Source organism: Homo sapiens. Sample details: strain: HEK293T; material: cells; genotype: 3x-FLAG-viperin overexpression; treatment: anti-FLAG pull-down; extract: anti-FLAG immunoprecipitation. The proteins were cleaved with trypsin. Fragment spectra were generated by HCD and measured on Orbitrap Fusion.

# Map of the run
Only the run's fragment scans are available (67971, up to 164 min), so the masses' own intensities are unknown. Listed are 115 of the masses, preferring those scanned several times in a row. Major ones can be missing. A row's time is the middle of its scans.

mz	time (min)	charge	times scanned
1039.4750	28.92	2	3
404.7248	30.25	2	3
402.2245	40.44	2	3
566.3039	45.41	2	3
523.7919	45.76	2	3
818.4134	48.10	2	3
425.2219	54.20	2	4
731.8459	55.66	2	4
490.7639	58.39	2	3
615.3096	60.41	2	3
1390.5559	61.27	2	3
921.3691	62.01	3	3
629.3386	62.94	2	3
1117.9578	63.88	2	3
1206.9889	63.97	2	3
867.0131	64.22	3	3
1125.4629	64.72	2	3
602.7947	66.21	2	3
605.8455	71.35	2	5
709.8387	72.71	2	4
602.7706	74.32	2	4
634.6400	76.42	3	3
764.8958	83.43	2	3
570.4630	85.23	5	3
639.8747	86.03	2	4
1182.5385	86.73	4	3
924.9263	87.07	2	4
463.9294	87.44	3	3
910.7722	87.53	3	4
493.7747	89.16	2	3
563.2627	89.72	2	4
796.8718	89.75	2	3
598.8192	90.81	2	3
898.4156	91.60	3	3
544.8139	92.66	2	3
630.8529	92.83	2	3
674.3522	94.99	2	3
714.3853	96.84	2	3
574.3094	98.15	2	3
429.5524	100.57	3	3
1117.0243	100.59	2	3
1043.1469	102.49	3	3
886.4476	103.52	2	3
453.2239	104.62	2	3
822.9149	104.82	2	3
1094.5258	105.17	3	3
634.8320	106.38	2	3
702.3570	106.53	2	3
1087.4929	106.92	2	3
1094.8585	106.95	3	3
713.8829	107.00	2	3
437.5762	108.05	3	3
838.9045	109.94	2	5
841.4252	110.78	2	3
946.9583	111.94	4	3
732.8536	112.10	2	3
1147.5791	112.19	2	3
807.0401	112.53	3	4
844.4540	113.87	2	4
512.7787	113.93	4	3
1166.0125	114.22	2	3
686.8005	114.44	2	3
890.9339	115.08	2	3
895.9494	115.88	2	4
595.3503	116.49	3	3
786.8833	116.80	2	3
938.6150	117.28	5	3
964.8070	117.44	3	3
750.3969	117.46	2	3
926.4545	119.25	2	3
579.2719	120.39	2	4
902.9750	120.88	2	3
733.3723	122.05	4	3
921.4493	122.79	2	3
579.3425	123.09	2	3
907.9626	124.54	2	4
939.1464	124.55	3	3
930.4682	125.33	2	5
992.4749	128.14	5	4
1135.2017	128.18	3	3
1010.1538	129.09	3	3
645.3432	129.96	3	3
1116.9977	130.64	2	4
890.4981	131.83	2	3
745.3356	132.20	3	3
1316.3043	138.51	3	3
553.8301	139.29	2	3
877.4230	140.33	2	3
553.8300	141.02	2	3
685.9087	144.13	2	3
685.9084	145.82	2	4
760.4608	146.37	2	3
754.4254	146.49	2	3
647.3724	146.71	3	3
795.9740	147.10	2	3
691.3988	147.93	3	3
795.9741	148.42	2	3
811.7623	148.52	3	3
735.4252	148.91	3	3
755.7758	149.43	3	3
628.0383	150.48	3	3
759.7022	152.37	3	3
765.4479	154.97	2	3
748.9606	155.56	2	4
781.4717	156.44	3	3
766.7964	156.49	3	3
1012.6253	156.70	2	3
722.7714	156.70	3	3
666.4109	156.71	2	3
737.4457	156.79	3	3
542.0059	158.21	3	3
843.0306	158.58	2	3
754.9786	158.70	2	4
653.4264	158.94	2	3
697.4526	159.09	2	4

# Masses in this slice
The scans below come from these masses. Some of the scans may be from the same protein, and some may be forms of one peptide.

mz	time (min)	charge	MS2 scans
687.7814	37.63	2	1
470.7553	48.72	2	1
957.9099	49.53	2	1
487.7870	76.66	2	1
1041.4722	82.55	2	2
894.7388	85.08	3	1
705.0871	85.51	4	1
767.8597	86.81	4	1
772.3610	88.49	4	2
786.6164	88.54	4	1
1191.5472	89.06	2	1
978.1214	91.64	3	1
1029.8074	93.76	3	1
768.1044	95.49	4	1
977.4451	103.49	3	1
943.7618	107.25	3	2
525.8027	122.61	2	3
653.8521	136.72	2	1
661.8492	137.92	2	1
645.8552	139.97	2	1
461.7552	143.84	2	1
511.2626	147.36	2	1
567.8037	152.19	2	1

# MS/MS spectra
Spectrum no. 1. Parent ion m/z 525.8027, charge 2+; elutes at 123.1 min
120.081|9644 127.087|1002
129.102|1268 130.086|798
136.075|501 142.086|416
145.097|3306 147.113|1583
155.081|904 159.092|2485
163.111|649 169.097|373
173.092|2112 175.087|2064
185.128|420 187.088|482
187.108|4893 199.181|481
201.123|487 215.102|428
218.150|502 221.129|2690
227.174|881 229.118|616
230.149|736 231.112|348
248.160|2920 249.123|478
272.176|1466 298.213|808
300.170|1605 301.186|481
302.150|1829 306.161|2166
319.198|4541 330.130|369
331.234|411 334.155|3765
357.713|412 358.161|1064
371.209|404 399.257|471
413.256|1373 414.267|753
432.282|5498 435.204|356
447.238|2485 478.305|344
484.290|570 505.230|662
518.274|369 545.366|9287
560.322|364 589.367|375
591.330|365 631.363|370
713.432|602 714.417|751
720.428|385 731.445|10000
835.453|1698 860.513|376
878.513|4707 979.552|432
Suggested sequence: ATFWLLATK (secure, 99%)
Protein: S-adenosylmethionine-dependent nucleotide dehydratase RSAD2 (RSAD2, Q8WXG1)
Peak annotations: 120.081 = Imm-F; 129.102 = y1-H2O; 130.086 = y1-NH3; 145.097 = a2; 147.113 = y1; 155.081 = b2-H2O; 159.092 = Imm-W; 173.092 = b2; 185.128 = int LA; 199.181 = int LL-CO; 221.129 = int TF-CO; 227.174 = int LL; 230.149 = y2-H2O; 231.112 = int TF-H2O; 248.160 = y2; 249.123 = int TF; 272.176 = int WL-CO; 298.213 = int LLA; 300.170 = int WL; 301.186 = y3-H2O; 302.150 = b3-H2O; 306.161 = int FW-CO; 319.198 = y3; 334.155 = int FW; 357.713 = y6-NH3^2; 399.257 = int LLAT; 413.256 = int WLL; 414.267 = y4-H2O; 432.282 = y4; 435.204 = int TFW; 447.238 = int FWL; 484.290 = int WLLA; 545.366 = y5; 560.322 = int FWLL; 713.432 = y6-H2O; 714.417 = y6-NH3; 731.445 = y6; 878.513 = y7

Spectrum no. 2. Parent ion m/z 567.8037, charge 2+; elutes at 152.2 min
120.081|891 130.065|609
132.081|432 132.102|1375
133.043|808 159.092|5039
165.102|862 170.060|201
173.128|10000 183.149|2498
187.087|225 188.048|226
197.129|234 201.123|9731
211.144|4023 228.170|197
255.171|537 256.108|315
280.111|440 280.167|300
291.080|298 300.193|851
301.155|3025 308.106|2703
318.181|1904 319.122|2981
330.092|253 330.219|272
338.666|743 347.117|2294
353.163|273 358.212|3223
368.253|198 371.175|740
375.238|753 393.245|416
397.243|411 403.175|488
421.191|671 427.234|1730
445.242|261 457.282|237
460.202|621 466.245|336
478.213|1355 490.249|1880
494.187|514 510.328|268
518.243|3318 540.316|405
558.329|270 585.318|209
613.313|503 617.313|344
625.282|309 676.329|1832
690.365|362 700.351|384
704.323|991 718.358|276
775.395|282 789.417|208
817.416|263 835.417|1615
Suggested sequence: SLVPLFC[Carbamidomethyl]WL (secure, 99%)
Protein: S-adenosylmethionine-dependent nucleotide dehydratase RSAD2 (RSAD2, Q8WXG1)
Peak annotations: 120.081 = Imm-F; 132.102 = y1; 133.043 = Imm-C(cam); 159.092 = Imm-W; 173.128 = a2; 183.149 = int PL-CO; 197.129 = int VP; 201.123 = b2; 211.144 = int PL; 280.111 = int FC[Carbamidomethyl]-CO; 300.193 = b3; 308.106 = int FC[Carbamidomethyl]; 318.181 = y2; 319.122 = int C[Carbamidomethyl]W-CO; 347.117 = int C[Carbamidomethyl]W; 358.212 = int PLF; 397.243 = b4; 421.191 = int LFC[Carbamidomethyl]; 457.282 = int VPLF; 460.202 = y3-H2O; 478.213 = y3; 494.187 = int FC[Carbamidomethyl]W; 510.328 = b5; 518.243 = int PLFC[Carbamidomethyl]; 625.282 = y4; 704.323 = int PLFC[Carbamidomethyl]W; 835.417 = y6

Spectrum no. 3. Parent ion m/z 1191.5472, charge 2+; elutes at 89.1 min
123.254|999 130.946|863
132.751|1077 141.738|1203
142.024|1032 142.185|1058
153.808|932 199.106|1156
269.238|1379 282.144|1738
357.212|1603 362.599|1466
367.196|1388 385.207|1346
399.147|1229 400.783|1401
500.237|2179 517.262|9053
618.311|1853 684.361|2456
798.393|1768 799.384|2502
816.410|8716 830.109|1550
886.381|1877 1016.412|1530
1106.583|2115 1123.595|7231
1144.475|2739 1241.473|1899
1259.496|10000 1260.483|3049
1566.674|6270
Suggested sequence: GPDETKEEEEDPPLPTTPTSVN (probable, 90%)
Protein: S-adenosylmethionine-dependent nucleotide dehydratase RSAD2 (RSAD2, Q8WXG1)
Peak annotations: 199.106 = int PT; 385.207 = int PTSV; 399.147 = b4; 500.237 = y5-NH3; 517.262 = y5; 618.311 = y6; 798.393 = y8-H2O; 799.384 = y8-NH3; 816.410 = y8; 886.381 = b8; 1106.583 = y11-NH3; 1123.595 = y11; 1144.475 = b10; 1241.473 = b11-H2O; 1259.496 = b11; 1566.674 = b14

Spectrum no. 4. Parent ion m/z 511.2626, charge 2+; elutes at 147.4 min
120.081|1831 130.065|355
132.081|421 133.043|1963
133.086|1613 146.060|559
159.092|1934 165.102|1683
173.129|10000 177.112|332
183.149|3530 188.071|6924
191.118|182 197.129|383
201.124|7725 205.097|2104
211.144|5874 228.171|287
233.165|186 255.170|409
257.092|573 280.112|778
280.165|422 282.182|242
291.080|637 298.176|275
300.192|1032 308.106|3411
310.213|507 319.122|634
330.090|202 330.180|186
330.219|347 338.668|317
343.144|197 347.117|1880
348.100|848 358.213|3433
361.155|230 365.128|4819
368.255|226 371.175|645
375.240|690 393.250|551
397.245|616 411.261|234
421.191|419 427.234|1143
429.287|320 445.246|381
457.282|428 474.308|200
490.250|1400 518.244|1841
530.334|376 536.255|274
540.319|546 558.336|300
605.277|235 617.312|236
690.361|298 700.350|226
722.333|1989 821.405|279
Against scan 2, the neutral mass is about 113.08 Da lighter. The peaks in common include scan 2's b2, b3 and b4. Shifted by that mass: that scan's y2 to 205.097 (y1 here), y3 to 365.128 (y2 here), y6 to 722.333 (y5 here).
Suggested sequence: SLVPLFC[Carbamidomethyl]W (probable, 95%)
Protein: S-adenosylmethionine-dependent nucleotide dehydratase RSAD2 (RSAD2, Q8WXG1)
Peak annotations: 120.081 = Imm-F; 133.043 = Imm-C(cam); 159.092 = Imm-W; 173.129 = a2; 201.124 = b2; 205.097 = y1; 282.182 = b3-H2O; 300.192 = b3; 310.213 = int LVP; 347.117 = y2-H2O; 358.213 = int PLF; 365.128 = y2; 397.245 = b4; 421.191 = int LFC[Carbamidomethyl]; 457.282 = int VPLF; 518.244 = int PLFC[Carbamidomethyl]; 722.333 = y5; 821.405 = y6

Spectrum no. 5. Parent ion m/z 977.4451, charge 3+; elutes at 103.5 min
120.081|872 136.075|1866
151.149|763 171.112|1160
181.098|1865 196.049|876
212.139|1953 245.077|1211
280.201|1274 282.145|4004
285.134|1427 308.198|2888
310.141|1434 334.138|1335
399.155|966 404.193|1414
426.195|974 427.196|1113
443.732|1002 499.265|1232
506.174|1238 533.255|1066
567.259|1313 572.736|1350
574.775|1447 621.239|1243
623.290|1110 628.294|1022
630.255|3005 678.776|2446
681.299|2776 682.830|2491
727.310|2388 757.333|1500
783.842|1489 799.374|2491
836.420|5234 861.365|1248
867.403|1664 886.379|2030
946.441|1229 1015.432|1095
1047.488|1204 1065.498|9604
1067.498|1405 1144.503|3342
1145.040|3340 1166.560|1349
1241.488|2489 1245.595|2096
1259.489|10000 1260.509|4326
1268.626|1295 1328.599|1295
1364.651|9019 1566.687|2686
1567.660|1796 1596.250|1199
Compared with scan 3, this peptide measures about 548.23 Da heavier. The peaks in common include scan 3's b4, b8, b11 and b14. Moved by the same mass: scan 3's y5 to 1065.498 (y9 here), y6 to 1166.560 (y10 here), y8 to 1364.651 (y12 here).
Suggested sequence: GPDETKEEEEDPPLPTTPTSVNYHFT (secure, 99%)
Protein: S-adenosylmethionine-dependent nucleotide dehydratase RSAD2 (RSAD2, Q8WXG1)
Peak annotations: 120.081 = Imm-F; 136.075 = Imm-Y; 245.077 = int DE; 285.134 = int HF; 308.198 = int PPL; 310.141 = int DPP; 399.155 = b4; 404.193 = y3; 533.255 = y9^2; 567.259 = y4; 572.736 = b10^2; 574.775 = y10-H2O^2; 621.239 = b11-H2O^2; 628.294 = b6; 630.255 = b11^2; 678.776 = b12^2; 681.299 = y5; 682.830 = y12^2; 727.310 = b13^2; 757.333 = b7; 783.842 = b14^2; 836.420 = y15^2; 867.403 = y7; 886.379 = b8; 1015.432 = b9; 1047.488 = y9-H2O; 1065.498 = y9; 1166.560 = y10; 1241.488 = b11-H2O; 1259.489 = b11; 1364.651 = y12; 1566.687 = b14

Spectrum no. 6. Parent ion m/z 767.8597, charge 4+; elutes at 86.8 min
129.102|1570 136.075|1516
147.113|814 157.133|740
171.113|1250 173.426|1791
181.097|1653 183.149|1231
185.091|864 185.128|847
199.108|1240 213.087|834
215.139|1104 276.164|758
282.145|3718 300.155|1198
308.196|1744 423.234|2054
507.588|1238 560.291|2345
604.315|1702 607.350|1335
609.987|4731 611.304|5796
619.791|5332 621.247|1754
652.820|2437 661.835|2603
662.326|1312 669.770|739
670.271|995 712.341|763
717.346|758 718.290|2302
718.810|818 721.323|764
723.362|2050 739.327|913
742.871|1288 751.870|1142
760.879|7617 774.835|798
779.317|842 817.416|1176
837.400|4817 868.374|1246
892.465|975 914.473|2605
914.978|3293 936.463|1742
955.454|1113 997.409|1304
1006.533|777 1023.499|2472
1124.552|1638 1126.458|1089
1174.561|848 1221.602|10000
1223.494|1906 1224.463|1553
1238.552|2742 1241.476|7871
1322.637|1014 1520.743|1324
Suggested sequence: GPD[Dehydrated]ETKEEEEDPPLPTTPTSVNYHFTR (uncertain, 60%); else GPDE[Dehydrated]TKEEEEDPPLPTTPTSVNYHFTR (outside chance, 10%); else GPDETKE[Dehydrated]EEEDPPLPTTPTSVNYHFTR (outside chance, 10%); else GPDET[Dehydrated]KEEEEDPPLPTTPTSVNYHFTR (outside chance, 5%); else none of these (outside chance, 15%)
Protein: S-adenosylmethionine-dependent nucleotide dehydratase RSAD2 (RSAD2, Q8WXG1)
Peak annotations (top candidate): 136.075 = Imm-Y; 171.113 = int PT-CO; 181.097 = int PT-H2O; 185.091 = int DP-CO; 199.108 = int PT; 213.087 = int DP; 276.164 = y2; 282.145 = int PTT-H2O; 300.155 = int PTT; 308.196 = int PPL; 423.234 = y3; 507.588 = y13^3; 560.291 = y4; 609.987 = y16^3; 611.304 = y10^2; 621.247 = b11^2; 652.820 = y11-H2O^2; 661.835 = y11^2; 669.770 = b12^2; 670.271 = b12^2 isotope; 712.341 = y12^2; 718.290 = b13^2; 721.323 = b7-H2O; 723.362 = y5; 739.327 = b7; 751.870 = y13-H2O^2; 760.879 = y13^2; 774.835 = b14^2; 817.416 = y14^2; 837.400 = y6; 868.374 = b8; 914.473 = y16^2; 914.978 = y16^2 isotope; 936.463 = y7; 997.409 = b9; 1023.499 = y8; 1124.552 = y9; 1126.458 = b10; 1221.602 = y10; 1224.463 = b11-NH3; 1241.476 = b11; 1322.637 = y11; 1520.743 = y13

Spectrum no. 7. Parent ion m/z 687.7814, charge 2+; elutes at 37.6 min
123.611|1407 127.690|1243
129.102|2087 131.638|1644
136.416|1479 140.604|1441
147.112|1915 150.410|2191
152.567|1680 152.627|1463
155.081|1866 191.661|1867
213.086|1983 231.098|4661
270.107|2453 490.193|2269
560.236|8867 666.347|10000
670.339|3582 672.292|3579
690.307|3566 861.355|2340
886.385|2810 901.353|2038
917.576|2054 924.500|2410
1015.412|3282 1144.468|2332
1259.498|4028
Against scan 3, the neutral mass is about 1007.53 Da lighter. Recurring here: that scan's b8, b10 and b11.
Suggested sequence: GPDETKEEEEDP (secure, 99%)
Protein: S-adenosylmethionine-dependent nucleotide dehydratase RSAD2 (RSAD2, Q8WXG1)
Peak annotations: 155.081 = b2; 213.086 = y2-H2O; 231.098 = y2; 270.107 = b3; 886.385 = b8; 1015.412 = b9; 1144.468 = b10; 1259.498 = b11

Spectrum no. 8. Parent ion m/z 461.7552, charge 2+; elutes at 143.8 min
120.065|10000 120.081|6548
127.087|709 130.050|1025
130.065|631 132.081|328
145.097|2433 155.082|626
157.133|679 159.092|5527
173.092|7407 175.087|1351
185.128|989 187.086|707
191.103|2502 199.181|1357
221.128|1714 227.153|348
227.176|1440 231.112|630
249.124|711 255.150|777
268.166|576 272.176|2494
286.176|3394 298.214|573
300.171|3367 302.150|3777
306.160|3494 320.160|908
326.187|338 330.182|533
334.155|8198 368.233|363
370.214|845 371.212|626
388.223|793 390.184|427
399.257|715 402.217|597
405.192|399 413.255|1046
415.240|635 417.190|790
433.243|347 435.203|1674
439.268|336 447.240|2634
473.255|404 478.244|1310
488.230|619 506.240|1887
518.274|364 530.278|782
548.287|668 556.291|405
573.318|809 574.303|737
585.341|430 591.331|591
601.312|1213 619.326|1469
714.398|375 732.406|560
Compared with scan 1, the neutral mass is about 128.09 Da lighter. Shared peaks include scan 1's b2. Moved by the same mass: scan 1's y2 to 120.065 (y1 here), y3 to 191.103 (y2 here).
Suggested sequence: ATFWLLAT (secure, 99%)
Protein: S-adenosylmethionine-dependent nucleotide dehydratase RSAD2 (RSAD2, Q8WXG1)
Peak annotations: 120.065 = y1; 120.081 = Imm-F; 145.097 = a2; 155.082 = b2-H2O; 157.133 = int LA-CO; 159.092 = Imm-W; 173.092 = b2; 185.128 = int LA; 191.103 = y2; 199.181 = int LL-CO; 221.128 = int TF-CO; 227.176 = int LL; 231.112 = int TF-H2O; 249.124 = int TF; 272.176 = int WL-CO; 286.176 = y3-H2O; 298.214 = int LLA; 300.171 = int WL; 302.150 = b3-H2O; 306.160 = int FW-CO; 320.160 = b3; 334.155 = int FW; 399.257 = y4-H2O; 413.255 = int WLL; 417.190 = int TFW-H2O; 435.203 = int TFW; 447.240 = int FWL; 478.244 = a4; 488.230 = b4-H2O; 506.240 = b4; 548.287 = int TFWL; 585.341 = y5-H2O; 591.331 = a5; 601.312 = b5-H2O; 619.326 = b5; 714.398 = b6-H2O; 732.406 = b6

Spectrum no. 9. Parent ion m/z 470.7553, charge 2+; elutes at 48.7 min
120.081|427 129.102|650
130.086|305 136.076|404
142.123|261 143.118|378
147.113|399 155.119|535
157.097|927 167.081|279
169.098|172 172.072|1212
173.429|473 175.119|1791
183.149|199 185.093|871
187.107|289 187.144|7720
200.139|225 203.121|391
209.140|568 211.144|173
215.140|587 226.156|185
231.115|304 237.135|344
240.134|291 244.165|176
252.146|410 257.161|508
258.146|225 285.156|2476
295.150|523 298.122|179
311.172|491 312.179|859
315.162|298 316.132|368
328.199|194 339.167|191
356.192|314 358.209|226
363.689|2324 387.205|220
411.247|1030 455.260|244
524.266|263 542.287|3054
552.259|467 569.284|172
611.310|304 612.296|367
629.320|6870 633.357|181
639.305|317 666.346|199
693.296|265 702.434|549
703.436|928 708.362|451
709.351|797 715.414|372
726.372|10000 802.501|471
Suggested sequence: TLPSMVHR (secure, 99%)
Protein: ADP-ribosylation factor GTPase-activating protein 1 (ARFGAP1, Q8N6T3)
Peak annotations: 157.097 = int PS-CO; 167.081 = int PS-H2O; 175.119 = y1; 183.149 = int LP-CO; 185.093 = int PS; 187.144 = a2; 203.121 = int MV-CO; 209.140 = int VH-CO; 211.144 = int LP; 215.140 = b2; 231.115 = int MV; 237.135 = int VH; 295.150 = y2-NH3; 298.122 = int PSM-H2O; 312.179 = y2; 315.162 = y5^2; 316.132 = int PSM; 363.689 = y6^2; 411.247 = y3; 542.287 = y4; 552.259 = int PSMVH; 611.310 = y5-H2O; 612.296 = y5-NH3; 629.320 = y5; 708.362 = y6-H2O; 709.351 = y6-NH3; 726.372 = y6

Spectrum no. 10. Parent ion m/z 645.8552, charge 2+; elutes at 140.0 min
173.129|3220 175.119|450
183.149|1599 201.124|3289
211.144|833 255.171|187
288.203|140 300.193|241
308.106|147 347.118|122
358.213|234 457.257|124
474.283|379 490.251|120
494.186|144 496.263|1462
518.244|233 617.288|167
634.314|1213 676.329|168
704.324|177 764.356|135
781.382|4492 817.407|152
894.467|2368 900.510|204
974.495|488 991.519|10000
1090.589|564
Relative to scan 2, this peptide measures about 156.10 Da heavier. The peaks in common include that scan's b2 and b3. Moved by the same mass: scan 2's y1 to 288.203 (y2 here), y2 to 474.283 (y3 here), y3 to 634.314 (y4 here), y4 to 781.382 (y5 here), y6 to 991.519 (y7 here).
Suggested sequence: SLVPLFC[Carbamidomethyl]WLR (secure, 99%)
Protein: S-adenosylmethionine-dependent nucleotide dehydratase RSAD2 (RSAD2, Q8WXG1)
Peak annotations: 173.129 = a2; 175.119 = y1; 183.149 = int PL-CO; 201.124 = b2; 211.144 = int PL; 288.203 = y2; 300.193 = b3; 308.106 = int FC[Carbamidomethyl]; 347.118 = int C[Carbamidomethyl]W; 358.213 = int PLF; 457.257 = y3-NH3; 474.283 = y3; 494.186 = int FC[Carbamidomethyl]W; 496.263 = y7^2; 518.244 = int PLFC[Carbamidomethyl]; 617.288 = y4-NH3; 634.314 = y4; 704.324 = int PLFC[Carbamidomethyl]W; 764.356 = y5-NH3; 781.382 = y5; 817.407 = int PLFC[Carbamidomethyl]WL; 894.467 = y6; 974.495 = y7-NH3; 991.519 = y7; 1090.589 = y8

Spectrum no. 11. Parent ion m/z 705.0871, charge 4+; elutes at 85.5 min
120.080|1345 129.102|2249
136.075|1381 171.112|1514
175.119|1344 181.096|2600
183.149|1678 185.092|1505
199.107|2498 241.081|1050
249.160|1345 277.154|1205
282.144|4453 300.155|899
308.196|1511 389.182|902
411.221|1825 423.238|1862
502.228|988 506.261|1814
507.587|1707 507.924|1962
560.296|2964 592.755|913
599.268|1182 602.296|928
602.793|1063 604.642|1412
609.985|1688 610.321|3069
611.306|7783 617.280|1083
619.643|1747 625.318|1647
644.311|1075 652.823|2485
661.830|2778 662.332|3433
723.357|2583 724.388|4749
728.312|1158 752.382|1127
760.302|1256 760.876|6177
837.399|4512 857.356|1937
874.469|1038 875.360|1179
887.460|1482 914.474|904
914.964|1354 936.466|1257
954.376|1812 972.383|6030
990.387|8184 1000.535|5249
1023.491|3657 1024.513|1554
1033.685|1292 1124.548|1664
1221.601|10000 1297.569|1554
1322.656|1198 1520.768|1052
Suggested sequence: ETKEEEEDPPLPTTPTSVNYHFTR (secure, 99%)
Protein: S-adenosylmethionine-dependent nucleotide dehydratase RSAD2 (RSAD2, Q8WXG1)
Peak annotations: 120.080 = Imm-F; 136.075 = Imm-Y; 171.112 = int PT-CO; 175.119 = y1; 181.096 = int PT-H2O; 199.107 = int PT; 282.144 = int PTT-H2O; 300.155 = int PTT; 308.196 = int PPL; 423.238 = y3; 507.587 = y13^3; 507.924 = y13^3 isotope; 560.296 = y4; 592.755 = b10^2; 599.268 = b5-H2O; 602.296 = y10-H2O^2; 602.793 = y10-NH3^2; 609.985 = y16^3; 610.321 = y16^3 isotope; 611.306 = y10^2; 617.280 = b5; 652.823 = y11-H2O^2; 661.830 = y11^2; 662.332 = y11^2 isotope; 723.357 = y5; 728.312 = b6-H2O; 760.876 = y13^2; 837.399 = y6; 857.356 = b7-H2O; 875.360 = b7; 914.474 = y16^2; 936.466 = y7; 972.383 = b8-H2O; 990.387 = b8; 1023.491 = y8; 1124.548 = y9; 1221.601 = y10; 1297.569 = b11; 1322.656 = y11; 1520.768 = y13

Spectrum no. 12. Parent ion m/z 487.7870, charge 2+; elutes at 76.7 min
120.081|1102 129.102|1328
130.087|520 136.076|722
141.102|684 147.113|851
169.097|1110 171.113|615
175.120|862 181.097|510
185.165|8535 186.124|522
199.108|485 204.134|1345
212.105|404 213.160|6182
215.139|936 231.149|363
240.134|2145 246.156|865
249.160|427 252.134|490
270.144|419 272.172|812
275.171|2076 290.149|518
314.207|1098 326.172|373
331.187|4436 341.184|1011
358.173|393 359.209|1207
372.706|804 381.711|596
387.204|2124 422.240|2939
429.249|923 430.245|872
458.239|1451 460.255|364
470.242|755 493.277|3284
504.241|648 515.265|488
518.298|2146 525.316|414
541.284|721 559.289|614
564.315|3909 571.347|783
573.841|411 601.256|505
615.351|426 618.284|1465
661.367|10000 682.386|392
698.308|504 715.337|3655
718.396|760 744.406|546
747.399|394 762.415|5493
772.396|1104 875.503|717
Suggested sequence: VLTPAAFAGK (secure, 99%)
Protein: S-adenosylmethionine-dependent nucleotide dehydratase RSAD2 (RSAD2, Q8WXG1)
Peak annotations: 120.081 = Imm-F; 129.102 = y1-H2O; 130.087 = y1-NH3; 141.102 = int PA-CO; 147.113 = y1; 169.097 = int PA; 171.113 = int TP-CO; 181.097 = int TP-H2O; 185.165 = a2; 186.124 = y2-H2O; 199.108 = int TP; 204.134 = y2; 213.160 = b2; 215.139 = int LT; 240.134 = int PAA; 252.134 = int TPA-H2O; 270.144 = int TPA; 275.171 = y3; 290.149 = int AAF; 314.207 = b3; 331.187 = y7^2; 341.184 = int TPAA; 372.706 = y8-H2O^2; 381.711 = y8^2; 387.204 = int PAAF; 422.240 = y4; 429.249 = y9-H2O^2; 458.239 = int PAAFA; 493.277 = y5; 515.265 = int PAAFAG; 564.315 = y6; 661.367 = y7; 682.386 = b7-H2O; 744.406 = y8-H2O; 762.415 = y8; 875.503 = y9

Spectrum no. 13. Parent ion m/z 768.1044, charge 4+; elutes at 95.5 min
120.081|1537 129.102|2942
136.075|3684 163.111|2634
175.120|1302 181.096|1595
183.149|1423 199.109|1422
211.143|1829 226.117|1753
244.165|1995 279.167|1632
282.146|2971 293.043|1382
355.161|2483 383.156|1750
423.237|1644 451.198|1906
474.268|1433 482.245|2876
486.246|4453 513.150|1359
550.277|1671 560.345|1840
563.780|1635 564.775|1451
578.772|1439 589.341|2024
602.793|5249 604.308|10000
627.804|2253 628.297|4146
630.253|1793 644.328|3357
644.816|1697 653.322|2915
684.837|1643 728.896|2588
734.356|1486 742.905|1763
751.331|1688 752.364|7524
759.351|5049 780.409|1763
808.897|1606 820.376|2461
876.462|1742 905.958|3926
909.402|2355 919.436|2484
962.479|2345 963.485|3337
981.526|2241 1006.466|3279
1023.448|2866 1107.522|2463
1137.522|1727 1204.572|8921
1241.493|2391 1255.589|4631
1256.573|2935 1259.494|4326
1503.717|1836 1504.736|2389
Relative to scan 5, the neutral mass is about 139.08 Da heavier. Shared peaks include scan 5's b6, b11 and b11^2. Moved by the same mass, divided by the ion's charge: that scan's y5 to 820.376 (y6 here), y7 to 1006.466 (y8 here), y9 to 1204.572 (y10 here), y9^2 to 602.793 (y10^2 here), y12 to 1503.717 (y13 here).
Suggested sequence: GPDETKEEEEDPPLPTTPTSVN[Ammonia-loss]YHFTR (favoured, 70%); else none of these (outside chance, 30%)
Protein: S-adenosylmethionine-dependent nucleotide dehydratase RSAD2 (RSAD2, Q8WXG1), if the peptide is right
Peak annotations: 120.081 = Imm-F; 136.075 = Imm-Y; 175.120 = y1; 181.096 = int PT-H2O; 183.149 = int PL-CO; 199.109 = int PT; 211.143 = int PL; 423.237 = y3; 602.793 = y10^2; 604.308 = y16^3; 628.297 = b6; 630.253 = b11^2; 653.322 = y11^2; 752.364 = y13^2; 808.897 = y14^2; 820.376 = y6; 905.958 = y16^2; 919.436 = y7; 963.485 = y17^2; 1006.466 = y8; 1023.448 = b19-H2O^2; 1107.522 = y9; 1204.572 = y10; 1241.493 = b11-H2O; 1259.494 = b11; 1503.717 = y13

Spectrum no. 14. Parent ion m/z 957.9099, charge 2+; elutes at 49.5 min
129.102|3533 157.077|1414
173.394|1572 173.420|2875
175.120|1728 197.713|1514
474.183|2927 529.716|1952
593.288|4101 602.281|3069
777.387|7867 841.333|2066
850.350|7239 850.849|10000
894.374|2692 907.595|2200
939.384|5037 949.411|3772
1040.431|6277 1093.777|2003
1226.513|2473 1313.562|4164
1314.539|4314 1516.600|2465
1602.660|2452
Suggested sequence: KSPSSDSWTC[Carbamidomethyl]ADTSTER (secure, 99%)
Protein: ADP-ribosylation factor GTPase-activating protein 1 (ARFGAP1, Q8N6T3)
Peak annotations: 175.120 = y1; 474.183 = int PSSDS; 593.288 = y5; 602.281 = b6; 841.333 = y15-H2O^2; 850.350 = y15^2; 850.849 = y15^2 isotope; 939.384 = y8; 949.411 = prec-NH3^2; 1040.431 = y9; 1226.513 = y10; 1313.562 = y11; 1602.660 = y14

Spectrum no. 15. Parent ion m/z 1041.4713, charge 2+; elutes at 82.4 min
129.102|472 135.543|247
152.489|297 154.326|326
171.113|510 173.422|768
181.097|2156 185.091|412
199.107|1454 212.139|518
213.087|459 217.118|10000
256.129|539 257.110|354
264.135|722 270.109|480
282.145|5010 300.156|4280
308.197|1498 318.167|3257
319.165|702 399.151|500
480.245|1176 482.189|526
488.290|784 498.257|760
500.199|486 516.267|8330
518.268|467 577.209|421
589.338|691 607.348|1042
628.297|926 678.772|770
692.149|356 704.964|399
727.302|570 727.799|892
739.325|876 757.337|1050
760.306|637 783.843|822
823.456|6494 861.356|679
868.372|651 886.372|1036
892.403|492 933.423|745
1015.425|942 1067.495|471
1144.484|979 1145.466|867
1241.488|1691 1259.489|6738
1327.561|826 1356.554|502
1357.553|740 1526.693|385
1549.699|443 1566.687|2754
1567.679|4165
Relative to scan 3, this peptide measures about 300.15 Da lighter. Shared peaks include scan 3's b4, b8, b11 and b14. Shifted by that mass: that scan's y6 to 318.167 (y3 here), y8 to 516.267 (y5 here), y11 to 823.456 (y8 here).
Suggested sequence: GPDETKEEEEDPPLPTTPT (secure, 99%)
Protein: S-adenosylmethionine-dependent nucleotide dehydratase RSAD2 (RSAD2, Q8WXG1)
Peak annotations: 185.091 = int PD-CO; 199.107 = y2-H2O; 213.087 = int PD; 217.118 = y2; 270.109 = b3; 300.156 = y3-H2O; 308.197 = int PPL; 318.167 = y3; 399.151 = b4; 482.189 = b5-H2O; 498.257 = y5-H2O; 500.199 = b5; 516.267 = y5; 607.348 = int PPLPTT; 628.297 = b6; 678.772 = b12^2; 727.302 = b13^2; 727.799 = b13^2 isotope; 739.325 = b7-H2O; 757.337 = b7; 783.843 = b14^2; 823.456 = y8; 868.372 = b8-H2O; 886.372 = b8; 933.423 = b17^2; 1015.425 = b9; 1241.488 = b11-H2O; 1259.489 = b11; 1356.554 = b12; 1357.553 = b12 isotope; 1566.687 = b14; 1567.679 = b14 isotope

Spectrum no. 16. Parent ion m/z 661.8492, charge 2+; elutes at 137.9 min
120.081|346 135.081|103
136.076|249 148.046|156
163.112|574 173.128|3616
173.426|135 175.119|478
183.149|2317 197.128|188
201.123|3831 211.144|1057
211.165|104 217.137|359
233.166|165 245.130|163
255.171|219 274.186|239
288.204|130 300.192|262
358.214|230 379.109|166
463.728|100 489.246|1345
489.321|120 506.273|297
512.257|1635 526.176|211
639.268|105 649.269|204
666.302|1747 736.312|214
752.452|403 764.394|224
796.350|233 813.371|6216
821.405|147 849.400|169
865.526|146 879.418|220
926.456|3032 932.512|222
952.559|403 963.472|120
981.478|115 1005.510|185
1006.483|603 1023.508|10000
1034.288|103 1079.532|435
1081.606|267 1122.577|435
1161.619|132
Compared with scan 10, this peptide measures about 31.99 Da heavier. The peaks in common include that scan's b2, b3, y1 and y2. Moved by the same mass: that scan's y3 to 506.273, y4 to 666.302, y5 to 813.371, y6 to 926.456, y7 to 1023.508.
Suggested sequence: SLVPLFC[Carbamidomethyl]W[Dioxidation]LR (probable, 90%)
Protein: S-adenosylmethionine-dependent nucleotide dehydratase RSAD2 (RSAD2, Q8WXG1)
Peak annotations: 120.081 = Imm-F; 173.128 = a2; 175.119 = y1; 183.149 = int PL-CO; 197.128 = int VP; 201.123 = b2; 211.144 = int PL; 288.204 = y2; 300.192 = b3; 358.214 = int PLF; 379.109 = int C[Carbamidomethyl]W[Dioxidation]; 463.728 = y6^2; 489.246 = y3-NH3; 506.273 = y3; 512.257 = y7^2; 526.176 = int FC[Carbamidomethyl]W[Dioxidation]; 666.302 = y4; 736.312 = int PLFC[Carbamidomethyl]W[Dioxidation]; 796.350 = y5-NH3; 813.371 = y5; 849.400 = int PLFC[Carbamidomethyl]W[Dioxidation]L; 926.456 = y6; 1006.483 = y7-NH3; 1023.508 = y7; 1122.577 = y8

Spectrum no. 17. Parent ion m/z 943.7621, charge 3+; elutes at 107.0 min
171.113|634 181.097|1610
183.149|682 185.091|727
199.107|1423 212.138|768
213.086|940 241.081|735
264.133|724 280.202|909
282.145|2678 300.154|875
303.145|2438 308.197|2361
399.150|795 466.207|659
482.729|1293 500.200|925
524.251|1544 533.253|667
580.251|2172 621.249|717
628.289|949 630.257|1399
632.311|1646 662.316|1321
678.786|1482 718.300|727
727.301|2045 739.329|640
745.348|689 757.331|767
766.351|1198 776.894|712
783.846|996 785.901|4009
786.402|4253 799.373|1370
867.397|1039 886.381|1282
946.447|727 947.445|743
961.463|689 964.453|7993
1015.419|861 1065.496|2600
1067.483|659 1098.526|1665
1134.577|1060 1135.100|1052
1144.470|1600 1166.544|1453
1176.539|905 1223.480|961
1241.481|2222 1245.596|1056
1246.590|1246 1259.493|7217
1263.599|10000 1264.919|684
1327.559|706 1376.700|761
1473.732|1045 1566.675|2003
Against scan 5, the neutral mass is about 101.05 Da lighter. The peaks in common include scan 5's b7, b8, b9, b11, b11^2, b13^2, b14 and b14^2. Shifted by that mass: scan 5's y3 to 303.145 (y2 here), y4 to 466.207 (y3 here), y5 to 580.251 (y4 here), y7 to 766.351 (y6 here), y9 to 964.453 (y8 here).
Suggested sequence: GPDETKEEEEDPPLPTTPTSVNYHF (secure, 99%)
Protein: S-adenosylmethionine-dependent nucleotide dehydratase RSAD2 (RSAD2, Q8WXG1)
Peak annotations: 171.113 = int PT-CO; 181.097 = int PT-H2O; 185.091 = int PD-CO; 199.107 = int PT; 213.086 = int PD; 282.145 = int PTT-H2O; 300.154 = int PTT; 303.145 = y2; 308.197 = int PPL; 399.150 = b4; 466.207 = y3; 482.729 = y8^2; 500.200 = b5; 524.251 = y9-H2O^2; 533.253 = y9^2; 580.251 = y4; 621.249 = b11-H2O^2; 628.289 = b6; 630.257 = b11^2; 632.311 = y11^2; 662.316 = int PTSVNY; 718.300 = b13-H2O^2; 727.301 = b13^2; 739.329 = b7-H2O; 757.331 = b7; 766.351 = y6; 776.894 = y14-H2O^2; 783.846 = b14^2; 785.901 = y14^2; 786.402 = y14^2 isotope; 867.397 = y7; 886.381 = b8; 946.447 = y8-H2O; 947.445 = y8-H2O isotope; 964.453 = y8; 1015.419 = b9; 1065.496 = y9; 1067.483 = b20-NH3^2; 1144.470 = b10; 1166.544 = y10; 1241.481 = b11-H2O; 1245.596 = y11-H2O; 1246.590 = y11-NH3; 1259.493 = b11; 1263.599 = y11; 1376.700 = y12; 1473.732 = y13; 1566.675 = b14

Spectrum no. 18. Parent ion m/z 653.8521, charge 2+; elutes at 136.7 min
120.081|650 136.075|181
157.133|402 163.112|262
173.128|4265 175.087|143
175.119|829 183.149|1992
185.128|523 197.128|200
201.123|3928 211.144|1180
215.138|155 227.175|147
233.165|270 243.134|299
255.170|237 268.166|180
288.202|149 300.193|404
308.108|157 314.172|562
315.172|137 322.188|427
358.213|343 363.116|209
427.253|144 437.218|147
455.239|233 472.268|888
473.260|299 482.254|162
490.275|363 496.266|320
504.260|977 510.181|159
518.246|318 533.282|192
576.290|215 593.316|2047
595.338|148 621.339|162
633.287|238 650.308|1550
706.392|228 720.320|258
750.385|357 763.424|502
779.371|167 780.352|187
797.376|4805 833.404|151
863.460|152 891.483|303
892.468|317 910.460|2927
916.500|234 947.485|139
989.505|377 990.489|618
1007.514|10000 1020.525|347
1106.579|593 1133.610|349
Against scan 10, this peptide measures about 15.99 Da heavier. Shared peaks include scan 10's b2, b3, y1 and y2. Moved by the same mass: that scan's y3 to 490.275, y4 to 650.308, y5 to 797.376, y6 to 910.460, y7 to 1007.514.
Suggested sequence: SLVPLFC[Carbamidomethyl]W[Oxidation]LR (probable, 90%)
Protein: S-adenosylmethionine-dependent nucleotide dehydratase RSAD2 (RSAD2, Q8WXG1)
Peak annotations: 120.081 = Imm-F; 173.128 = a2; 175.119 = y1; 183.149 = int PL-CO; 197.128 = int VP; 201.123 = b2; 211.144 = int PL; 288.202 = y2; 300.193 = b3; 308.108 = int FC[Carbamidomethyl]; 358.213 = int PLF; 472.268 = y3-H2O; 490.275 = y3; 504.260 = y7^2; 510.181 = int FC[Carbamidomethyl]W[Oxidation]; 518.246 = int PLFC[Carbamidomethyl]; 633.287 = y4-NH3; 650.308 = y4; 720.320 = int PLFC[Carbamidomethyl]W[Oxidation]; 780.352 = y5-NH3; 797.376 = y5; 833.404 = int PLFC[Carbamidomethyl]W[Oxidation]L; 910.460 = y6; 990.489 = y7-NH3; 1007.514 = y7; 1106.579 = y8

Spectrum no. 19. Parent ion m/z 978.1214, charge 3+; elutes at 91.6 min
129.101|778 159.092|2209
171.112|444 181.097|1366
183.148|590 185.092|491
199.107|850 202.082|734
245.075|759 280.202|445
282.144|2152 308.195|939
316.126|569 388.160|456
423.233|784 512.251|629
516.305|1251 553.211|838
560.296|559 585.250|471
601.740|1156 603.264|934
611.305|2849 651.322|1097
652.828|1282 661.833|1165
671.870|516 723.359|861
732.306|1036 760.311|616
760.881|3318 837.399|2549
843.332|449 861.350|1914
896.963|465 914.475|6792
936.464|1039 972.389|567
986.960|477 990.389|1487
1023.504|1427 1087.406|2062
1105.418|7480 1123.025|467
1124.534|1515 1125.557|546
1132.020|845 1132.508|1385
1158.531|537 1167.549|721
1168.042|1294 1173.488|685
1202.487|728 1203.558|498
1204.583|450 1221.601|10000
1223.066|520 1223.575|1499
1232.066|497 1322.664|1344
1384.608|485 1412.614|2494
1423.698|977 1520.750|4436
Against scan 11, the neutral mass is about 115.02 Da heavier. The peaks in common include scan 11's y9, y10, y10^2, y11, y11^2, y13, y13^2 and y16^2. Moved by the same mass: that scan's b5 to 732.306 (b6 here), b7 to 990.389 (b8 here), b8 to 1105.418 (b9 here), b11 to 1412.614 (b12 here).
Suggested sequence: DETKEEEEDPPLPTTPTSVNYHFTR (secure, 99%)
Protein: S-adenosylmethionine-dependent nucleotide dehydratase RSAD2 (RSAD2, Q8WXG1)
Peak annotations: 171.112 = int PT-CO; 181.097 = int PT-H2O; 199.107 = int PT; 245.075 = b2; 308.195 = int PPL; 423.233 = y3; 512.251 = y8^2; 553.211 = b9^2; 560.296 = y4; 585.250 = b5-H2O; 601.740 = b10^2; 603.264 = b5; 611.305 = y10^2; 652.828 = y11-H2O^2; 661.833 = y11^2; 723.359 = y5; 732.306 = b6; 760.881 = y13^2; 837.399 = y6; 843.332 = b7-H2O; 861.350 = b7; 914.475 = y16^2; 936.464 = y7; 972.389 = b8-H2O; 990.389 = b8; 1023.504 = y8; 1087.406 = b9-H2O; 1105.418 = b9; 1124.534 = y9; 1202.487 = b10; 1204.583 = y10-NH3; 1221.601 = y10; 1322.664 = y11; 1384.608 = a12; 1412.614 = b12; 1423.698 = y12; 1520.750 = y13

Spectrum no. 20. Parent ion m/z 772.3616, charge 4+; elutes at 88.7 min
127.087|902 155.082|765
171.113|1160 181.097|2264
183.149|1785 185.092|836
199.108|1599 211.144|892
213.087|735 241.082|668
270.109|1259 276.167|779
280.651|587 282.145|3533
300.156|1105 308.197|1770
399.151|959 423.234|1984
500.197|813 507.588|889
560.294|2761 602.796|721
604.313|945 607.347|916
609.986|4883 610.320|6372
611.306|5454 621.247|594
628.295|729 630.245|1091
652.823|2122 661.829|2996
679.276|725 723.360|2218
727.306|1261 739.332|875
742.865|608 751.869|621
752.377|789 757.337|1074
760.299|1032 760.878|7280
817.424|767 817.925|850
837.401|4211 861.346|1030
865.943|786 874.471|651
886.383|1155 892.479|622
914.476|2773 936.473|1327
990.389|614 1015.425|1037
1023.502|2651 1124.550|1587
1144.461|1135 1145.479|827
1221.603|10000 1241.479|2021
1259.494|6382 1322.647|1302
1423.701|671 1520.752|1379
Relative to scan 19, the neutral mass is about 154.07 Da heavier. The peaks in common include that scan's y10, y10^2, y11, y11^2, y12, y13, y13^2 and y16^2. Moved by the same mass: scan 19's b2 to 399.151 (b4 here), b5 to 757.337 (b7 here), b6 to 886.383 (b8 here), b7 to 1015.425 (b9 here), b8 to 1144.461 (b10 here).
Suggested sequence: GPDETKEEEEDPPLPTTPTSVNYHFTR (secure, 99%)
Protein: S-adenosylmethionine-dependent nucleotide dehydratase RSAD2 (RSAD2, Q8WXG1)
Peak annotations: 127.087 = a2; 155.082 = b2; 171.113 = int PT-CO; 181.097 = int PT-H2O; 183.149 = int PL-CO; 185.092 = int PD-CO; 199.108 = int PT; 211.144 = int PL; 213.087 = int PD; 270.109 = b3; 276.167 = y2; 280.651 = y4^2; 282.145 = int PTT-H2O; 300.156 = int PTT; 308.197 = int PPL; 399.151 = b4; 423.234 = y3; 500.197 = b5; 507.588 = y13^3; 560.294 = y4; 602.796 = y10-NH3^2; 607.347 = int PPLPTT; 609.986 = y16^3; 610.320 = y16^3 isotope; 611.306 = y10^2; 621.247 = b11-H2O^2; 628.295 = b6; 630.245 = b11^2; 652.823 = y11-H2O^2; 661.829 = y11^2; 723.360 = y5; 727.306 = b13^2; 739.332 = b7-H2O; 751.869 = y13-H2O^2; 752.377 = y13-H2O^2 isotope; 757.337 = b7; 760.878 = y13^2; 817.424 = y14^2; 817.925 = y14^2 isotope; 837.401 = y6; 865.943 = y15^2; 886.383 = b8; 914.476 = y16^2; 936.473 = y7; 1015.425 = b9; 1023.502 = y8; 1124.550 = y9; 1144.461 = b10; 1221.603 = y10; 1241.479 = b11-H2O; 1259.494 = b11; 1322.647 = y11; 1423.701 = y12; 1520.752 = y13

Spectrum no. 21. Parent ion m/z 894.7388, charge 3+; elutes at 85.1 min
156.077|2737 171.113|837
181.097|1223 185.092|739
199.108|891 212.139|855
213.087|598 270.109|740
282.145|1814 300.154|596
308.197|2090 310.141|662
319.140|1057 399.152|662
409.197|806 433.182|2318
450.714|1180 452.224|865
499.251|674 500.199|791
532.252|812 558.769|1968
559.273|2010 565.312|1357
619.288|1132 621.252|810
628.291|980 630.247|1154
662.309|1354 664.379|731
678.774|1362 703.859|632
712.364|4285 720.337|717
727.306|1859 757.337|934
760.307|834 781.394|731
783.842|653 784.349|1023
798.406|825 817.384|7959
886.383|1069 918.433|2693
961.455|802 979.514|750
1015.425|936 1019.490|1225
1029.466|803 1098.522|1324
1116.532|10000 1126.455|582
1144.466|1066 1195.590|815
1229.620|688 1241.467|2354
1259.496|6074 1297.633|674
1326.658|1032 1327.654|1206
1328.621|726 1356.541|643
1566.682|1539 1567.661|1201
Compared with scan 17, this peptide measures about 147.07 Da lighter. Shared peaks include scan 17's b8, b9, b10, b11, b11^2, b13^2, b14 and b14^2. Shifted by that mass: scan 17's y2 to 156.077 (y1 here), y3 to 319.140 (y2 here), y4 to 433.182 (y3 here), y6 to 619.288 (y5 here), y7 to 720.337 (y6 here).
Suggested sequence: GPDETKEEEEDPPLPTTPTSVNYH (secure, 99%)
Protein: S-adenosylmethionine-dependent nucleotide dehydratase RSAD2 (RSAD2, Q8WXG1)
Peak annotations: 156.077 = y1; 171.113 = int PT-CO; 181.097 = int PT-H2O; 185.092 = int PD-CO; 199.108 = int PT; 213.087 = int PD; 270.109 = b3; 282.145 = int PTT-H2O; 300.154 = int PTT; 308.197 = int PPL; 310.141 = y5^2; 319.140 = y2; 399.152 = b4; 409.197 = y7^2; 433.182 = y3; 450.714 = y8-H2O^2; 499.251 = int PTSVN; 500.199 = b5; 532.252 = y4; 558.769 = y10^2; 559.273 = y10^2 isotope; 619.288 = y5; 621.252 = b11-H2O^2; 628.291 = b6; 630.247 = b11^2; 678.774 = b12^2; 703.859 = y13-NH3^2; 712.364 = y13^2; 720.337 = y6; 727.306 = b13^2; 757.337 = b7; 783.842 = b14^2; 784.349 = b14^2 isotope; 817.384 = y7; 886.383 = b8; 918.433 = y8; 1015.425 = b9; 1019.490 = y9; 1098.522 = y10-H2O; 1116.532 = y10; 1126.455 = b10-H2O; 1144.466 = b10; 1229.620 = y11; 1241.467 = b11-H2O; 1259.496 = b11; 1326.658 = y12; 1327.654 = y12 isotope; 1356.541 = b12; 1566.682 = b14

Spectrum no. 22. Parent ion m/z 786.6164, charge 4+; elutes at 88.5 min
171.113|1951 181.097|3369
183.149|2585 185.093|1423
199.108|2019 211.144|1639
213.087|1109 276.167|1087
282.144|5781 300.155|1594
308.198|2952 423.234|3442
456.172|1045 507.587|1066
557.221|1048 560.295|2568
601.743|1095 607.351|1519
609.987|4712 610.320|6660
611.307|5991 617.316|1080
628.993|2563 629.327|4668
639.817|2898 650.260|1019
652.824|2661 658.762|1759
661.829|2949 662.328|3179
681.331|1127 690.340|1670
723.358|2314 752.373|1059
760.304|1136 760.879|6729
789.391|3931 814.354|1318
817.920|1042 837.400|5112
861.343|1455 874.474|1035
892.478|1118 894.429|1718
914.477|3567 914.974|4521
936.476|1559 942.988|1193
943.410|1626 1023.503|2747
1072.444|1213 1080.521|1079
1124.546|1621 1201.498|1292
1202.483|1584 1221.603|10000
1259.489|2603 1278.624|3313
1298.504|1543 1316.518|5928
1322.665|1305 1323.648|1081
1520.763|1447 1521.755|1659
Compared with scan 20, the neutral mass is about 57.02 Da heavier. Shared peaks include scan 20's y10^2, y11, y11^2, y13, y13^2, y13^3, y16^2 and y16^3. Shifted by that mass: that scan's b4 to 456.172, b5 to 557.221, b7 to 814.354, b8 to 943.410, b9 to 1072.444.
Suggested sequence: [Carbamidomethyl]-GPDETKEEEEDPPLPTTPTSVNYHFTR (favoured, 65%); else none of these (outside chance, 35%)
Protein: S-adenosylmethionine-dependent nucleotide dehydratase RSAD2 (RSAD2, Q8WXG1), if the peptide is right
Peak annotations: 171.113 = int PT-CO; 181.097 = int PT-H2O; 183.149 = int PL-CO; 185.093 = int PD-CO; 199.108 = int PT; 211.144 = int PL; 213.087 = int PD; 276.167 = y2; 282.144 = int PTT-H2O; 300.155 = int PTT; 308.198 = int PPL; 423.234 = y3; 456.172 = b4; 507.587 = y13^3; 557.221 = b5; 560.295 = y4; 609.987 = y16^3; 610.320 = y16^3 isotope; 611.307 = y10^2; 652.824 = y11-H2O^2; 658.762 = b11^2; 661.829 = y11^2; 662.328 = y11^2 isotope; 723.358 = y5; 752.373 = y13-NH3^2; 760.879 = y13^2; 814.354 = b7; 837.400 = y6; 914.477 = y16^2; 914.974 = y16^2 isotope; 936.476 = y7; 943.410 = b8; 1023.503 = y8; 1072.444 = b9; 1124.546 = y9; 1201.498 = b10; 1221.603 = y10; 1298.504 = b11-H2O; 1316.518 = b11; 1322.665 = y11; 1520.763 = y13; 1521.755 = y13 isotope

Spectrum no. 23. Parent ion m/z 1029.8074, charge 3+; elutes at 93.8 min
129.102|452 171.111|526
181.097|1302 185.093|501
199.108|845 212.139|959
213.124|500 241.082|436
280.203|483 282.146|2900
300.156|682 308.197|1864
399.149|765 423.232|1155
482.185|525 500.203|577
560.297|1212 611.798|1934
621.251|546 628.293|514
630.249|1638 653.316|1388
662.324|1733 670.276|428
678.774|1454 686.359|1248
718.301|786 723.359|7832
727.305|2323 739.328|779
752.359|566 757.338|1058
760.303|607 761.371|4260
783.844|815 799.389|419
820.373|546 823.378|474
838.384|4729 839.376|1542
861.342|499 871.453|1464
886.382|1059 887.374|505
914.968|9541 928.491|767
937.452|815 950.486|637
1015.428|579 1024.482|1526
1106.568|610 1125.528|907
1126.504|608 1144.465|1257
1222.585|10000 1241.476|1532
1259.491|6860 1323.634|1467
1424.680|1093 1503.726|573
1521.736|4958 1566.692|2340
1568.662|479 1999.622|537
Against scan 20, the neutral mass is about 0.98 Da heavier. Recurring here: scan 20's b9, b10, b11, b11^2, b13^2, y3, y4 and y5. Moved by the same mass: scan 20's y6 to 838.384, y7 to 937.452, y8 to 1024.482, y9 to 1125.528, y10 to 1222.585.
Suggested sequence: GPDETKEEEEDPPLPTTPTSVN[Deamidated]YHFTR (secure, 99%)
Protein: S-adenosylmethionine-dependent nucleotide dehydratase RSAD2 (RSAD2, Q8WXG1)
Peak annotations: 171.111 = int PT-CO; 181.097 = int PT-H2O; 199.108 = int PT; 282.146 = int PTT-H2O; 300.156 = int PTT; 308.197 = int PPL; 399.149 = b4; 423.232 = y3; 482.185 = b5-H2O; 500.203 = b5; 560.297 = y4; 611.798 = y10^2; 621.251 = b11-H2O^2; 628.293 = b6; 630.249 = b11^2; 653.316 = y11-H2O^2; 662.324 = y11^2; 678.774 = b12^2; 718.301 = b13-H2O^2; 723.359 = y5; 727.305 = b13^2; 739.328 = b7-H2O; 752.359 = y13-H2O^2; 757.338 = b7; 761.371 = y13^2; 783.844 = b14^2; 820.373 = y6-H2O; 838.384 = y6; 886.382 = b8; 914.968 = y16^2; 937.452 = y7; 1015.428 = b9; 1024.482 = y8; 1125.528 = y9; 1144.465 = b10; 1222.585 = y10; 1241.476 = b11-H2O; 1259.491 = b11; 1323.634 = y11; 1424.680 = y12; 1503.726 = y13-H2O; 1521.736 = y13; 1566.692 = b14

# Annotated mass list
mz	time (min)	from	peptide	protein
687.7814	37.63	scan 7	GPDETKEEEEDP	RSAD2
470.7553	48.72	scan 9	TLPSMVHR	ARFGAP1
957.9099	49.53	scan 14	KSPSSDSWTC[Carbamidomethyl]ADTSTER	ARFGAP1
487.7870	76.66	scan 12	VLTPAAFAGK	RSAD2
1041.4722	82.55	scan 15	GPDETKEEEEDPPLPTTPT	RSAD2
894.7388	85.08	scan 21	GPDETKEEEEDPPLPTTPTSVNYH	RSAD2
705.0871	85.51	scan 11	ETKEEEEDPPLPTTPTSVNYHFTR	RSAD2
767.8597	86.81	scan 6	GPD[Dehydrated]ETKEEEEDPPLPTTPTSVNYHFTR (site uncertain)	RSAD2
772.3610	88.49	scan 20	GPDETKEEEEDPPLPTTPTSVNYHFTR	RSAD2
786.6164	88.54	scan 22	[Carbamidomethyl]-GPDETKEEEEDPPLPTTPTSVNYHFTR (uncertain)	RSAD2, if the peptide is right
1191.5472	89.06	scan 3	GPDETKEEEEDPPLPTTPTSVN	RSAD2
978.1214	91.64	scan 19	DETKEEEEDPPLPTTPTSVNYHFTR	RSAD2
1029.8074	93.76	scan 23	GPDETKEEEEDPPLPTTPTSVN[Deamidated]YHFTR	RSAD2
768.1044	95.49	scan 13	GPDETKEEEEDPPLPTTPTSVN[Ammonia-loss]YHFTR (uncertain)	RSAD2, if the peptide is right
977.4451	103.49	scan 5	GPDETKEEEEDPPLPTTPTSVNYHFT	RSAD2
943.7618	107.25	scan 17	GPDETKEEEEDPPLPTTPTSVNYHF	RSAD2
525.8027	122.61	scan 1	ATFWLLATK	RSAD2
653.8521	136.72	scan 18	SLVPLFC[Carbamidomethyl]W[Oxidation]LR	RSAD2
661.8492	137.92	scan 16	SLVPLFC[Carbamidomethyl]W[Dioxidation]LR	RSAD2
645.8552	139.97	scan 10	SLVPLFC[Carbamidomethyl]WLR	RSAD2
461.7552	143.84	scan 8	ATFWLLAT	RSAD2
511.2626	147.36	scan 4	SLVPLFC[Carbamidomethyl]W	RSAD2
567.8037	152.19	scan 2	SLVPLFC[Carbamidomethyl]WL	RSAD2

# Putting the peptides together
- Scans 1, 2, 3, 4, 5, 6, 7, 8, 10, 11, 12, 15, 16, 17, 18, 19, 20, 21 and 23: 15 peptides of S-adenosylmethionine-dependent nucleotide dehydratase RSAD2 (RSAD2, Q8WXG1). These scans cover residues 3-12, 27-45 and 55-81 of its 361 residues. Scans 13 and 22 may belong here too.
- Scans 9 and 14: 2 peptides of ADP-ribosylation factor GTPase-activating protein 1 (ARFGAP1, Q8N6T3). These scans cover residues 141-148 and 342-358 of its 406 residues.